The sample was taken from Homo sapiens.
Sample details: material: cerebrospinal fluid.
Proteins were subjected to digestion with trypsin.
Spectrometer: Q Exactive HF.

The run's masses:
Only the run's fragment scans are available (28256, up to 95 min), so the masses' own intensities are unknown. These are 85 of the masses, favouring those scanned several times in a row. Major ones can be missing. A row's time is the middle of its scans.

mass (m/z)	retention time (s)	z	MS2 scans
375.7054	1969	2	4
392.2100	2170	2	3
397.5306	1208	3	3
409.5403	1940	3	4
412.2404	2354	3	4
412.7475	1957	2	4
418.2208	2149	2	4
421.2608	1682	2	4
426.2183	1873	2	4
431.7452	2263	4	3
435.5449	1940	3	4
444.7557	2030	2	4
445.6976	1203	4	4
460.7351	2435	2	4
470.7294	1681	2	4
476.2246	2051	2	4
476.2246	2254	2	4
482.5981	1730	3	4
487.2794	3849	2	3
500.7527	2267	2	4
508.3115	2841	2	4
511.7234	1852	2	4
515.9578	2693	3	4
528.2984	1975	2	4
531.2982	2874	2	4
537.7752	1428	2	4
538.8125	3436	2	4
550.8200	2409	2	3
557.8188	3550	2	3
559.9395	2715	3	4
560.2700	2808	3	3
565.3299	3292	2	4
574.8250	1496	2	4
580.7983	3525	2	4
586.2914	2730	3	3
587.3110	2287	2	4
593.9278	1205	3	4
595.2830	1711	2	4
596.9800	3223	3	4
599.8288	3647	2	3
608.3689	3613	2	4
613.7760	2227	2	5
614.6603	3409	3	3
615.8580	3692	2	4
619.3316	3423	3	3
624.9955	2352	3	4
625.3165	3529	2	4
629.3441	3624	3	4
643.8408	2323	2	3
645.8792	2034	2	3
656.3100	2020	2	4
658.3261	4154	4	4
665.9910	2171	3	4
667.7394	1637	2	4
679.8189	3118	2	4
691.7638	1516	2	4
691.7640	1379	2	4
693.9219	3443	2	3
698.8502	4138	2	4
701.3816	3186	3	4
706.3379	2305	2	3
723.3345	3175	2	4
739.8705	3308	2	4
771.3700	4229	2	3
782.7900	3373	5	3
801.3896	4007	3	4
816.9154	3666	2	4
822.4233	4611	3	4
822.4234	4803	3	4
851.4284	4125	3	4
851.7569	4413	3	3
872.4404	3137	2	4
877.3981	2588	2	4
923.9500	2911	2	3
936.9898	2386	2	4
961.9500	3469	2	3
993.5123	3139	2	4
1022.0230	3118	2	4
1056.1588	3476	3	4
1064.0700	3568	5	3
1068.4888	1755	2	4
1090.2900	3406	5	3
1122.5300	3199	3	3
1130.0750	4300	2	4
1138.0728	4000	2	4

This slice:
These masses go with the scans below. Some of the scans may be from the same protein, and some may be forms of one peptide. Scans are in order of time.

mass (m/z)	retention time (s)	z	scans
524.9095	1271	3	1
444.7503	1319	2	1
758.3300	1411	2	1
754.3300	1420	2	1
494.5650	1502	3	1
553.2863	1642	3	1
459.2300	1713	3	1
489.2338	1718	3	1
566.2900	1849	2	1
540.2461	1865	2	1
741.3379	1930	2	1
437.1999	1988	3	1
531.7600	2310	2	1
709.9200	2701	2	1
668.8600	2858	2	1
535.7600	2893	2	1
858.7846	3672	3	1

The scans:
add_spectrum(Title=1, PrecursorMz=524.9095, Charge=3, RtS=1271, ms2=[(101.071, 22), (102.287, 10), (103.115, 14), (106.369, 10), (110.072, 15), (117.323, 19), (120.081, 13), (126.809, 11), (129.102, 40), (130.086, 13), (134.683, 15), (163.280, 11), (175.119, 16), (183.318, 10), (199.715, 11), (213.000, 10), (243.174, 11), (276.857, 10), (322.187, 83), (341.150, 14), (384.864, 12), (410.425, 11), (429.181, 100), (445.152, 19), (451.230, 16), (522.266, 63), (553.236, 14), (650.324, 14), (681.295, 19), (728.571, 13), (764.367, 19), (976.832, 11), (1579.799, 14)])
Peak labels: y1 at 175.12 | y2 at 322.19 | y3 at 451.23 | y4 at 522.27 | y5 at 650.32 | y6 at 764.37 | b5 at 553.24 | b6 at 681.30 | b6^2 at 341.15 | imm Q at 101.07 | imm H at 110.07 | imm F at 120.08
Top candidate: SEHQAQQNQAEFR
Estimated probability: 0.99
Source protein: Leukocyte immunoglobulin-like receptor subfamily A member 2 (LILRA2, Q8N149)

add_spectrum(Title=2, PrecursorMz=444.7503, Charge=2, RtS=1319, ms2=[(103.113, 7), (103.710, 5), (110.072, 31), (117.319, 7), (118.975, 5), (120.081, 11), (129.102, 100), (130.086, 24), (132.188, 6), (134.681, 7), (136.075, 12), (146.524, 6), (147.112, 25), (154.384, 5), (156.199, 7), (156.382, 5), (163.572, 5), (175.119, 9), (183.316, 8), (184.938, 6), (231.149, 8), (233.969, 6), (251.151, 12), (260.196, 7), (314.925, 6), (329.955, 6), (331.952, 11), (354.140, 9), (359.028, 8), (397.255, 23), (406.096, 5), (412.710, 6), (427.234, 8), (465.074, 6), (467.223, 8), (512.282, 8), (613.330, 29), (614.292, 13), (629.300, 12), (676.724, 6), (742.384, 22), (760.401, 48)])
Peak labels: y1 at 147.11 | y2 at 260.20 | y3 at 397.26 | y4 at 512.28 | y5 at 613.33 | y6 at 760.40 | b5 at 629.30 | b6 at 742.38 | y1-18 at 129.10 | y1-17 at 130.09 | int HL at 251.15 | int TDH at 354.14 | int TDHL at 467.22 | imm H at 110.07 | imm F at 120.08
Top candidate: KFTDHLK
Estimated probability: 0.99
Source protein: Haptoglobin (HP, P00738)

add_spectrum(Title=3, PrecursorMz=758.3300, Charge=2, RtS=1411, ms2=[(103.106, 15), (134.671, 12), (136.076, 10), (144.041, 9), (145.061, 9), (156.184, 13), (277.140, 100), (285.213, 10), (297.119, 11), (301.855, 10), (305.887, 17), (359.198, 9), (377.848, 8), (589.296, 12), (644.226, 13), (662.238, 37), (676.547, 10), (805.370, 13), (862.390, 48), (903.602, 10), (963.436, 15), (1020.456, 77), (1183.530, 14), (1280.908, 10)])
Peak labels: y3 at 359.20 | y5 at 589.30 | y7 at 805.37 | y8 at 862.39 | y9 at 963.44 | y10 at 1020.46 | y11 at 1183.53 | b2 at 145.06 | imm Y at 136.08
Top candidate: GSTSYGTGSETESPR
Estimated probability: 0.99
Source protein: Fibrinogen alpha chain (FGA, P02671)

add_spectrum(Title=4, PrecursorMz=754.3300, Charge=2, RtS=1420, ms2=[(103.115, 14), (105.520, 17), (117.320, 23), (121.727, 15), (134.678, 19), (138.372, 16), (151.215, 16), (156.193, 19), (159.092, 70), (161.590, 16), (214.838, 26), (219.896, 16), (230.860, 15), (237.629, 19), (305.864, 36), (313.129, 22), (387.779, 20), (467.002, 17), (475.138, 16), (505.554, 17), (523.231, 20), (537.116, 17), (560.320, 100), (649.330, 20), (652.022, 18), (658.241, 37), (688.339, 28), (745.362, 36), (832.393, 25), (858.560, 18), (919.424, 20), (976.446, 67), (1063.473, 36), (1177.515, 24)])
Peak labels: y7 at 688.34 | y8 at 745.36 | y9 at 832.39 | y10 at 919.42 | y11 at 976.45 | y12 at 1063.47 | y13 at 1177.52 | b3-18 at 313.13 | imm W at 159.09
Top candidate: GSWNSGSSGPGSTGNR
Estimated probability: 0.90
Source protein: Fibrinogen alpha chain (FGA, P02671)

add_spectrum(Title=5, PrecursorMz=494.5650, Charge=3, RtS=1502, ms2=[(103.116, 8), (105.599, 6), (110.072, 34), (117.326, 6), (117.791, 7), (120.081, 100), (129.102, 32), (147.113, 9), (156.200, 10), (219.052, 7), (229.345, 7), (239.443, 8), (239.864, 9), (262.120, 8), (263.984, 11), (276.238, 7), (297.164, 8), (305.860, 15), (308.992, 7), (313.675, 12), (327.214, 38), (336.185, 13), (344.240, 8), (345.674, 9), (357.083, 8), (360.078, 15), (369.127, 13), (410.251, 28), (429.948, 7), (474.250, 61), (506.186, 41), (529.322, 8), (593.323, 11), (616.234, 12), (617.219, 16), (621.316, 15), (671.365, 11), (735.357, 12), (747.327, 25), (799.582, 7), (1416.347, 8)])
Peak labels: y1 at 147.11 | y2 at 369.13 | y3 at 506.19 | y5 at 747.33 | b3 at 327.21 | b4 at 474.25 | b5 at 621.32 | b6 at 735.36 | y1-18 at 129.10 | y4-18 at 616.23 | y4-17 at 617.22 | b4-64 at 410.25 | b6-64 at 671.37 | a5 at 593.32 | int FN at 262.12 | int HC[+119.0041] at 360.08 | imm H at 110.07 | imm F at 120.08
Top candidate: RLGM[+15.9949]FNIQHC[+119.0041]K
Estimated probability: 0.40
Source protein: Alpha-1-antitrypsin (SERPINA1, P01009), if the peptide is right

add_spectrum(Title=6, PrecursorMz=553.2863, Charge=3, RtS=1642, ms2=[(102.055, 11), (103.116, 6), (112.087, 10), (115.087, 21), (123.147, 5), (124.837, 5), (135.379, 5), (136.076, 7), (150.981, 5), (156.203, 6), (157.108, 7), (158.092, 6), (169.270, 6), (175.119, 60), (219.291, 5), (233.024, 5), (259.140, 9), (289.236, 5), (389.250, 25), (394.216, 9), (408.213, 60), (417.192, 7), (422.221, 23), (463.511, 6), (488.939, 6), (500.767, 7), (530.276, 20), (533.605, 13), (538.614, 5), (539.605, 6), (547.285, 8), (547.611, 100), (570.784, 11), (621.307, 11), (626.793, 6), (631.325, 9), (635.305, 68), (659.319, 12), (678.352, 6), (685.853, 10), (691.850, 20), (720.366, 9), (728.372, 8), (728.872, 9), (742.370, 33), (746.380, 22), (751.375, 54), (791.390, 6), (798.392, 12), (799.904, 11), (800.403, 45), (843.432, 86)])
Peak labels: y1 at 175.12 | y3 at 389.25 | y7 at 746.38 | y8 at 843.43 | y8^2 at 422.22 | y12^2 at 685.85 | y13^2 at 751.38 | b3 at 417.19 | b4 at 530.28 | b5 at 659.32 | b6^2 at 408.21 | b10^2 at 570.78 | b11^2 at 635.31 | b12^2 at 691.85 | b13^2 at 742.37 | y1-18 at 157.11 | y1-17 at 158.09 | y2-17 at 259.14 | y7-18 at 728.37 | b6-17 at 798.39 | b11-17^2 at 626.79 | a5 at 631.33 | parent-18^3 at 547.29 | parent-17^3 at 547.61 | imm E at 102.06 | imm R-17 at 112.09
Top candidate: RMELERPGGNEITR
Estimated probability: 0.99
Source protein: Fibrinogen alpha chain (FGA, P02671)

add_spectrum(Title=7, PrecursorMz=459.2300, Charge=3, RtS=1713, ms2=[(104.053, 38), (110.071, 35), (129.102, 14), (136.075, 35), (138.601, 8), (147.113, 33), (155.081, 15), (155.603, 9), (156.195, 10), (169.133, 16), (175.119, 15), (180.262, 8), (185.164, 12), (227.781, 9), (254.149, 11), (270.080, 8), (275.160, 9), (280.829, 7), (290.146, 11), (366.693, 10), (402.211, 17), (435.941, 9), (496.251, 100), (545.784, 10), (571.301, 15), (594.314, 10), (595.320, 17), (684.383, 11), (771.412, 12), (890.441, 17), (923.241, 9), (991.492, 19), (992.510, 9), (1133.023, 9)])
Peak labels: y1 at 175.12 | y4 at 496.25 | y5 at 595.32 | y6^2 at 366.69 | y7^2 at 402.21 | y8 at 890.44 | y9 at 991.49 | y10^2 at 545.78 | y11^2 at 594.31 | int GP at 155.08 | int GPV at 254.15 | imm M at 104.05 | imm H at 110.07 | imm Y at 136.08
Top candidate: MGPVTSAHVGTYR
Estimated probability: 0.99
Source protein: Leukocyte immunoglobulin-like receptor subfamily A member 2 (LILRA2, Q8N149)

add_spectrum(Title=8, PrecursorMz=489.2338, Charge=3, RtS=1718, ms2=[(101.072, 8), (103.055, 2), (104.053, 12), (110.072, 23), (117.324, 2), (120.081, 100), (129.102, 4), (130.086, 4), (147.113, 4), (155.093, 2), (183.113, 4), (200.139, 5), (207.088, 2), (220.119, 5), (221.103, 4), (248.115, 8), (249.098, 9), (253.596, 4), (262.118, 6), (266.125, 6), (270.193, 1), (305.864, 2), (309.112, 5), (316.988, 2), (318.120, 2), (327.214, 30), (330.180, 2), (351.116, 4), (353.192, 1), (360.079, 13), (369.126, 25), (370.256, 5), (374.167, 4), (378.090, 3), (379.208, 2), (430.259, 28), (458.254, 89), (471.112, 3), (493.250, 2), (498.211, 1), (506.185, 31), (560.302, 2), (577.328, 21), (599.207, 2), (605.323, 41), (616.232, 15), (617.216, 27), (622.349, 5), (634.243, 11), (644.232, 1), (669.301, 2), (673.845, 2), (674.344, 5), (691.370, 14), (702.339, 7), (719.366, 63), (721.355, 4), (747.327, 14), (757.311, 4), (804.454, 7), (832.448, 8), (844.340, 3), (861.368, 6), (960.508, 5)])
Peak labels: y1 at 147.11 | y2 at 369.13 | y3 at 506.19 | y3^2 at 253.60 | y4 at 634.24 | y5 at 747.33 | y5^2 at 374.17 | y6 at 861.37 | b2 at 270.19 | b3 at 327.21 | b4 at 458.25 | b5 at 605.32 | b6 at 719.37 | b7 at 832.45 | b8 at 960.51 | y1-18 at 129.10 | y1-17 at 130.09 | y2-18 at 351.12 | y4-18 at 616.23 | y4-17 at 617.22 | y4-17^2 at 309.11 | y6-17 at 844.34 | b6-17 at 702.34 | a4 at 430.26 | a5 at 577.33 | a6 at 691.37 | a7 at 804.45 | int FN at 262.12 | int QH at 266.13 | int HC[+119.0041] at 360.08 | int IQH at 379.21 | int NIQH at 493.25 | imm Q at 101.07 | imm M at 104.05 | imm H at 110.07 | imm F at 120.08
Top candidate: RLGMFNIQHC[+119.0041]K
Estimated probability: 0.40
Source protein: Alpha-1-antitrypsin (SERPINA1, P01009), if the peptide is right

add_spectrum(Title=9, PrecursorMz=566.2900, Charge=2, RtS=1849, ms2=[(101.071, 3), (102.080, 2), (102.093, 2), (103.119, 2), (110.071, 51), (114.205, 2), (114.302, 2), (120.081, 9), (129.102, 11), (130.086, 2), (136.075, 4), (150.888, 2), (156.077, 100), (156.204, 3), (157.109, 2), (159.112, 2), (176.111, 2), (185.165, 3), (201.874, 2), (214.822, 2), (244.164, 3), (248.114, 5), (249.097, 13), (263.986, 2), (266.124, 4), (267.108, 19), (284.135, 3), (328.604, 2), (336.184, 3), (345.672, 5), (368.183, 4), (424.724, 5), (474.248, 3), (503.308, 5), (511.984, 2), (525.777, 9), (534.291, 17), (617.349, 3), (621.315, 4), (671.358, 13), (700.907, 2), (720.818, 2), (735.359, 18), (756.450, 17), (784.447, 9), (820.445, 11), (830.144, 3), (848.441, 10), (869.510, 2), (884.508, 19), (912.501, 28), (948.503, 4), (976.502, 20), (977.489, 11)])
Peak labels: y1 at 156.08 | y2 at 284.14 | b4 at 474.25 | b5 at 621.32 | b6 at 735.36 | b6^2 at 368.18 | b7 at 848.44 | b7^2 at 424.72 | b8 at 976.50 | y2-18 at 266.12 | y2-17 at 267.11 | b6-64 at 671.36 | b7-64 at 784.45 | b8-64 at 912.50 | a7 at 820.45 | a8 at 948.50 | parent-64^2 at 534.29 | imm Q at 101.07 | imm H at 110.07 | imm F at 120.08
Top candidate: RLGM(+15.99)FNIQH
Estimated probability: 0.99
Source protein: Alpha-1-antitrypsin (SERPINA1, P01009)

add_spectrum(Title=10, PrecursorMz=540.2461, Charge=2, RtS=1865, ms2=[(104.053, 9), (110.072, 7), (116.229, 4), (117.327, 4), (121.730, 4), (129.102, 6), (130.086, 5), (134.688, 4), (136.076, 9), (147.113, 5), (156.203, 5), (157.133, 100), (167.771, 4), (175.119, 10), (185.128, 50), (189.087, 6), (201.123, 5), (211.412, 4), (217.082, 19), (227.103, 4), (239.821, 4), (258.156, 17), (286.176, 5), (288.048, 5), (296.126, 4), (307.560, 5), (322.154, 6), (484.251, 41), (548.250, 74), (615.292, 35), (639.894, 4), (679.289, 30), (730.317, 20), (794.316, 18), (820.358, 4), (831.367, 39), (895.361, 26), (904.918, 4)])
Peak labels: y1 at 175.12 | y2 at 322.15 | y4 at 548.25 | y5 at 679.29 | y6 at 794.32 | y7 at 895.36 | b2 at 185.13 | b3 at 286.18 | y2-64 at 258.16 | y4-64 at 484.25 | y5-64 at 615.29 | y6-64 at 730.32 | y7-64 at 831.37 | a2 at 157.13 | int TD-28 at 189.09 | int TD at 217.08 | int PQ(+0.98) at 227.10 | imm M at 104.05
Top candidate: ALTDMPQ(+0.98)M(+15.99)R
Estimated probability: 0.98
Source protein: Fibrinogen alpha chain (FGA, P02671)

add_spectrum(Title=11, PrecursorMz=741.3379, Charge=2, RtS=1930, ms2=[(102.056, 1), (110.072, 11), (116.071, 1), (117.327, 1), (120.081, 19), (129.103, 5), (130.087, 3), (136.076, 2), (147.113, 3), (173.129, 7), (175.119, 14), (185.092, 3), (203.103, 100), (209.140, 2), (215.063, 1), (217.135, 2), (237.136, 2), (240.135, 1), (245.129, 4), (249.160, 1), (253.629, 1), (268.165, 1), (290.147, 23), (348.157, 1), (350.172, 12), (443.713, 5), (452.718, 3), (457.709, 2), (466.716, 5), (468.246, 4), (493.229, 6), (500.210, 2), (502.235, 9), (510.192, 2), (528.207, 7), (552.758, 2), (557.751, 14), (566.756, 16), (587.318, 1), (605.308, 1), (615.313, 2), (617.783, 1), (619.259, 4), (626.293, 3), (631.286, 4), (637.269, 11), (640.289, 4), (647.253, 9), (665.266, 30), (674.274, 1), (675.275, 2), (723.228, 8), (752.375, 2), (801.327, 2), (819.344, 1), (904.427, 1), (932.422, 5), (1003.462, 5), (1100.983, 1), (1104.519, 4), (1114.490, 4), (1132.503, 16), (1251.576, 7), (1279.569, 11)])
Peak labels: y2 at 203.10 | y3 at 350.17 | b5 at 528.21 | b6 at 665.27 | b8 at 819.34 | b9 at 932.42 | b9^2 at 466.72 | b10 at 1003.46 | b10^2 at 502.24 | b11 at 1132.50 | b11^2 at 566.76 | b12 at 1279.57 | b12^2 at 640.29 | y2-18 at 185.09 | b5-18 at 510.19 | b6-18 at 647.25 | b8-18 at 801.33 | b9-18^2 at 457.71 | b10-18^2 at 493.23 | b11-18 at 1114.49 | b11-18^2 at 557.75 | b12-18^2 at 631.29 | a1 at 102.06 | a5 at 500.21 | a6 at 637.27 | a9 at 904.43 | a12 at 1251.58 | int FP-28 at 217.14 | int FP at 245.13 | int PGI at 268.17 | int AEF at 348.16 | int PGIAE at 468.25 | int PGIAEF at 615.31 | imm H at 110.07 | imm F at 120.08
Top candidate: ESSSHHPGIAEFPS
Estimated probability: 0.99
Source protein: Fibrinogen alpha chain (FGA, P02671)

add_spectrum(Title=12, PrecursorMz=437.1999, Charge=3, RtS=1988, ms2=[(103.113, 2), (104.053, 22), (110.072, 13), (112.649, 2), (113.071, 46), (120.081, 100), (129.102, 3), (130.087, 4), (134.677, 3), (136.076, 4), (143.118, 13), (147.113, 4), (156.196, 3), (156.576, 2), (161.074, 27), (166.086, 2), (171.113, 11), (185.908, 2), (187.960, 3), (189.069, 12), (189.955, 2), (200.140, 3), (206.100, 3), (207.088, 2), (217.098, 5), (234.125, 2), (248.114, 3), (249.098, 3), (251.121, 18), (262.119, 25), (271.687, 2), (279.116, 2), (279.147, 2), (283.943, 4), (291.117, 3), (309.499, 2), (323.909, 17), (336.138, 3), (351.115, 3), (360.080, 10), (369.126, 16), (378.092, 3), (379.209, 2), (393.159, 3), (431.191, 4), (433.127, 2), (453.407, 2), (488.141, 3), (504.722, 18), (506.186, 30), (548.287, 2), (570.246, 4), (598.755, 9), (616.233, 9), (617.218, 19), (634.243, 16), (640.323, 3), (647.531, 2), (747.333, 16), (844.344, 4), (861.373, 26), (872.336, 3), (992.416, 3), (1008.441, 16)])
Peak labels: y1 at 147.11 | y2 at 369.13 | y3 at 506.19 | y4 at 634.24 | y5 at 747.33 | y6 at 861.37 | y6^2 at 431.19 | y7 at 1008.44 | y7^2 at 504.72 | y8^2 at 570.25 | y9^2 at 598.76 | b2 at 171.11 | y1-18 at 129.10 | y1-17 at 130.09 | y2-18 at 351.12 | y4-18 at 616.23 | y4-17 at 617.22 | y6-17 at 844.34 | a2 at 143.12 | int GM-28 at 161.07 | int GM at 189.07 | int FN-28 at 234.13 | int MF-28 at 251.12 | int FN at 262.12 | int MF at 279.12 | int GMF at 336.14 | int HC[+119.0041] at 360.08 | int IQH at 379.21 | int MFN at 393.16 | int QHC[+119.0041] at 488.14 | imm M at 104.05 | imm H at 110.07 | imm F at 120.08
Top candidate: LGMFNIQHC[+119.0041]K
Estimated probability: 0.40
Source protein: Alpha-1-antitrypsin (SERPINA1, P01009), if the peptide is right

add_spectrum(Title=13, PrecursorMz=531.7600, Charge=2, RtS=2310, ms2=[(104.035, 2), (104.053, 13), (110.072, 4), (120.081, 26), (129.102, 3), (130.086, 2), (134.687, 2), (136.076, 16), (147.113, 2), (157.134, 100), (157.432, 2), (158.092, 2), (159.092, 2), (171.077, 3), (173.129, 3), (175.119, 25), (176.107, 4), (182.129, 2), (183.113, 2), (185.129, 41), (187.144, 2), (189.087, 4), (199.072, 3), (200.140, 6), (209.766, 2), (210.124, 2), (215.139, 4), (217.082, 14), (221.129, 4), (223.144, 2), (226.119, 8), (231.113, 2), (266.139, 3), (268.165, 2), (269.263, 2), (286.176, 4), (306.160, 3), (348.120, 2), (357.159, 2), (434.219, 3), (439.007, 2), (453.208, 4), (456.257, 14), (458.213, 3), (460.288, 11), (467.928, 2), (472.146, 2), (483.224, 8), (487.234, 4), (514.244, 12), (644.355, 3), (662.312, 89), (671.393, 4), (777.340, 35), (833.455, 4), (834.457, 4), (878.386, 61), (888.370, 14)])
Compared with scan 10, the neutral mass is about 16.97 Da lighter. The peaks in common include scan 10's b2, b3 and y1. Shifted by that mass: that scan's y5 to 662.31, y6 to 777.34, y7 to 878.39.
Peak labels: y1 at 175.12 | y2 at 306.16 | y3 at 434.22 | y4^2 at 266.14 | y5 at 662.31 | y6 at 777.34 | y7 at 878.39 | b2 at 185.13 | b3 at 286.18 | y1-17 at 158.09 | y4-17 at 514.24 | y8-18^2 at 487.23 | b3-18 at 268.17 | a2 at 157.13 | int LT-28 at 187.14 | int TD-28 at 189.09 | int TD-18 at 199.07 | int LT at 215.14 | int TD at 217.08 | int PQ at 226.12 | int TDM at 348.12 | int MPQ at 357.16 | imm M at 104.05
Top candidate: ALTDMPQMR
Estimated probability: 0.99
Source protein: Fibrinogen alpha chain (FGA, P02671)

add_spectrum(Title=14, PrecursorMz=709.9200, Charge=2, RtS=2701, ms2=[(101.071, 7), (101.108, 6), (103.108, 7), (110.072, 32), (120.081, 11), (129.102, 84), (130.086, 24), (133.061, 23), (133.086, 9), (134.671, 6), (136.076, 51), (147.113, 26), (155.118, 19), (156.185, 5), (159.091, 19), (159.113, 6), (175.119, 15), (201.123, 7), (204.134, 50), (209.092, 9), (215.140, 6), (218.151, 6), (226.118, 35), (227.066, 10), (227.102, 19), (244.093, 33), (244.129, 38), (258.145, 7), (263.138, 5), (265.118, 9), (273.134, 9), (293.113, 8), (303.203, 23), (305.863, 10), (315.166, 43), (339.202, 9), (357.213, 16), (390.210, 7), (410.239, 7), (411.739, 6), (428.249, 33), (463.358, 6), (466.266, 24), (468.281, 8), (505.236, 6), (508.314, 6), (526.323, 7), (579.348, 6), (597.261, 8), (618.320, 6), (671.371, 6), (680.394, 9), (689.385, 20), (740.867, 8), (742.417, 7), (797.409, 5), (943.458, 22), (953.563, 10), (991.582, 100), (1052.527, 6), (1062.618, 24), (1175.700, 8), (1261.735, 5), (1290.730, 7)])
Peak labels: y1 at 147.11 | y2 at 204.13 | y3 at 303.20 | y4 at 466.27 | y5 at 579.35 | y6 at 680.39 | y9 at 991.58 | y10 at 1062.62 | y11 at 1175.70 | y12 at 1290.73 | b2 at 244.13 | b3 at 357.21 | b4 at 428.25 | b9 at 953.56 | y1-18 at 129.10 | y1-17 at 130.09 | b2-18 at 226.12 | b2-17 at 227.10 | b3-18 at 339.20 | b4-18 at 410.24 | b8-18^2 at 411.74 | b9-18^2 at 468.28 | a1 at 101.11 | int TL at 215.14 | int YV at 263.14 | int PTLTL at 526.32 | int PTLTLY at 689.39 | imm Y at 136.08
Top candidate: KDIAPTLTLYVGK
Estimated probability: 0.99
Source protein: Haptoglobin (HP, P00738) (or a close relative)

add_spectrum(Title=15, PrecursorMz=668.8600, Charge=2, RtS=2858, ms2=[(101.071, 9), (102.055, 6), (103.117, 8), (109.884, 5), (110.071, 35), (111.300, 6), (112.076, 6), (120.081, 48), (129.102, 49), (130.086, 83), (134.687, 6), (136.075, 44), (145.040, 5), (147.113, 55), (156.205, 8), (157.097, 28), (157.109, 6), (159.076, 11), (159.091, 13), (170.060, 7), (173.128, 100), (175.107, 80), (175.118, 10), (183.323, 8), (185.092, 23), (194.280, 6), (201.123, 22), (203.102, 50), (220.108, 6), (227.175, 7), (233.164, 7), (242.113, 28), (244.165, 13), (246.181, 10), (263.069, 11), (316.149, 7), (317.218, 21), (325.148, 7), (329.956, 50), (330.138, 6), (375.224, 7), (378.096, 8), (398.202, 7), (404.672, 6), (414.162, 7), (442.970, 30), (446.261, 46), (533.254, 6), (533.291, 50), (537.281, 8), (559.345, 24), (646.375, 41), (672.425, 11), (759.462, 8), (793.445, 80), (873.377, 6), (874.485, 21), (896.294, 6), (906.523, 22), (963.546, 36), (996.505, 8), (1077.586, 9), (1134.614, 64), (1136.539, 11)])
Peak labels: y1 at 147.11 | y3 at 317.22 | y4 at 446.26 | y5 at 533.29 | y6 at 646.38 | y7 at 793.45 | y8 at 906.52 | y9 at 963.55 | y10 at 1077.59 | y11 at 1134.61 | b2 at 203.10 | y1-18 at 129.10 | y1-17 at 130.09 | b2-18 at 185.09 | b3-18 at 242.11 | b5-17 at 414.16 | a2 at 175.11 | int TG at 159.08 | int LS-28 at 173.13 | int LS at 201.12 | int TGNG at 330.14 | imm E at 102.06 | imm F at 120.08
Top candidate: TTGNGLFLSEGLK
Estimated probability: 0.99
Source protein: Alpha-1-antitrypsin (SERPINA1, P01009)

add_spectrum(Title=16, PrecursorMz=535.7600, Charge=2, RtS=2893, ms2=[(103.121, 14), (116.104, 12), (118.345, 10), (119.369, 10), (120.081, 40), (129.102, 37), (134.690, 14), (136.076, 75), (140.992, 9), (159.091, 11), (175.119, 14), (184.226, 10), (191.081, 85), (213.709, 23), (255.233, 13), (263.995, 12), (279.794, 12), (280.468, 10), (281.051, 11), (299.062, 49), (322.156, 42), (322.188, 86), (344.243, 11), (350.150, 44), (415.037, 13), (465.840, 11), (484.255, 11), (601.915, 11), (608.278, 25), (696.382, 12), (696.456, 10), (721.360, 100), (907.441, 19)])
Peak labels: y1 at 175.12 | y2 at 322.19 | y5 at 608.28 | y6 at 721.36 | y7 at 907.44 | b2 at 350.15 | a2 at 322.16 | imm F at 120.08 | imm Y at 136.08 | imm W at 159.09
Top candidate: YWLNGDFR
Estimated probability: 0.90
Source protein: Hepatitis A virus cellular receptor 2 (HAVCR2, Q8TDQ0)

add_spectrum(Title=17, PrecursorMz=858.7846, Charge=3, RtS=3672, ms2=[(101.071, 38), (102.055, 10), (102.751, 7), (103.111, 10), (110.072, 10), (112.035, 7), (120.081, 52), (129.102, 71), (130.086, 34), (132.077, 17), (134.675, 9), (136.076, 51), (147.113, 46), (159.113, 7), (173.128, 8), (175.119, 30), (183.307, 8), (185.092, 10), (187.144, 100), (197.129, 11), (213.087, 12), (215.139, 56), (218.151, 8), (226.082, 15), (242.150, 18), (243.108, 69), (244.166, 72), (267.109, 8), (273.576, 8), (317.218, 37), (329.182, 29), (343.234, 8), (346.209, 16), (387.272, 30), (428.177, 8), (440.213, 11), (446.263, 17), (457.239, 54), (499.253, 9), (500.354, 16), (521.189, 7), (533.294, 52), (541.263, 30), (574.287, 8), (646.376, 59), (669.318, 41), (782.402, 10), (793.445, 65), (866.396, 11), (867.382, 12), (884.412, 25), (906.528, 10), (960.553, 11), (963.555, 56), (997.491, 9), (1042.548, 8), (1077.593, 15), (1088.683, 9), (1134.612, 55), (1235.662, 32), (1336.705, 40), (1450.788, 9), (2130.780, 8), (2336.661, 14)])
Compared with scan 15, this peptide measures about 1237.63 Da heavier. Recurring here: scan 15's y4, y5, y6, y7, y8, y9, y10 and y11.
Peak labels: y1 at 147.11 | y3 at 317.22 | y3^2 at 159.11 | y4 at 446.26 | y5 at 533.29 | y6 at 646.38 | y7 at 793.45 | y8 at 906.53 | y9 at 963.56 | y10 at 1077.59 | y11 at 1134.61 | y12 at 1235.66 | y13 at 1336.71 | b2 at 215.14 | b3 at 329.18 | b4 at 457.24 | b6 at 669.32 | b8 at 884.41 | b9 at 997.49 | y1-18 at 129.10 | y1-17 at 130.09 | b2-18 at 197.13 | b4-17 at 440.21 | b8-18 at 866.40 | b8-17 at 867.38 | a2 at 187.14 | int PD-28 at 185.09 | int PD at 213.09 | int QL at 242.15 | int NQ at 243.11 | int QPDS at 428.18 | int PDSQL at 541.26 | imm Q at 101.07 | imm E at 102.06 | imm F at 120.08
Top candidate: TLNQPDSQLQLTTGNGLFLSEGLK
Estimated probability: 0.99
Source protein: Alpha-1-antitrypsin (SERPINA1, P01009)

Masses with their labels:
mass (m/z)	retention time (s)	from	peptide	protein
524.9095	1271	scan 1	SEHQAQQNQAEFR	LILRA2
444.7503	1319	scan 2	KFTDHLK	HP
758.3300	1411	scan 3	GSTSYGTGSETESPR	FGA
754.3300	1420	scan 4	GSWNSGSSGPGSTGNR	FGA
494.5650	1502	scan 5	RLGM[+15.9949]FNIQHC[+119.0041]K (only a guess)	SERPINA1, if the peptide is right
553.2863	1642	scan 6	RMELERPGGNEITR	FGA
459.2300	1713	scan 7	MGPVTSAHVGTYR	LILRA2
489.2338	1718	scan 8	RLGMFNIQHC[+119.0041]K (only a guess)	SERPINA1, if the peptide is right
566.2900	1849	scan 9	RLGM(+15.99)FNIQH	SERPINA1
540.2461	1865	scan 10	ALTDMPQ(+0.98)M(+15.99)R	FGA
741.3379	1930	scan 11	ESSSHHPGIAEFPS	FGA
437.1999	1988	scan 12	LGMFNIQHC[+119.0041]K (only a guess)	SERPINA1, if the peptide is right
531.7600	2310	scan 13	ALTDMPQMR	FGA
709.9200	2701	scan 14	KDIAPTLTLYVGK	HP (or a close relative)
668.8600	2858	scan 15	TTGNGLFLSEGLK	SERPINA1
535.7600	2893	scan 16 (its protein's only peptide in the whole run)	YWLNGDFR	HAVCR2 (rests on one peptide)
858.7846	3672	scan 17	TLNQPDSQLQLTTGNGLFLSEGLK	SERPINA1

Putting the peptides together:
- Scans 1 and 7: 2 peptides of Leukocyte immunoglobulin-like receptor subfamily A member 2 (LILRA2, Q8N149). These scans cover residues 369-394 of its 483 residues.
- Scans 2 and 14: 2 peptides of Haptoglobin (HP, P00738). These scans cover residues 215-227 and 291-297 of its 406 residues. 1 of the peptides could also come from a close relative.
- Scans 3, 4, 6, 10, 11 and 13: 5 peptides of Fibrinogen alpha chain (FGA, P02671). These scans cover residues 250-271, 273-287, 293-308 and 559-572 of its 866 residues.
- Scans 9, 15 and 17: 3 peptides of Alpha-1-antitrypsin (SERPINA1, P01009). These scans cover residues 126-149 and 247-255 of its 418 residues. Scans 5, 8 and 12 may belong here too.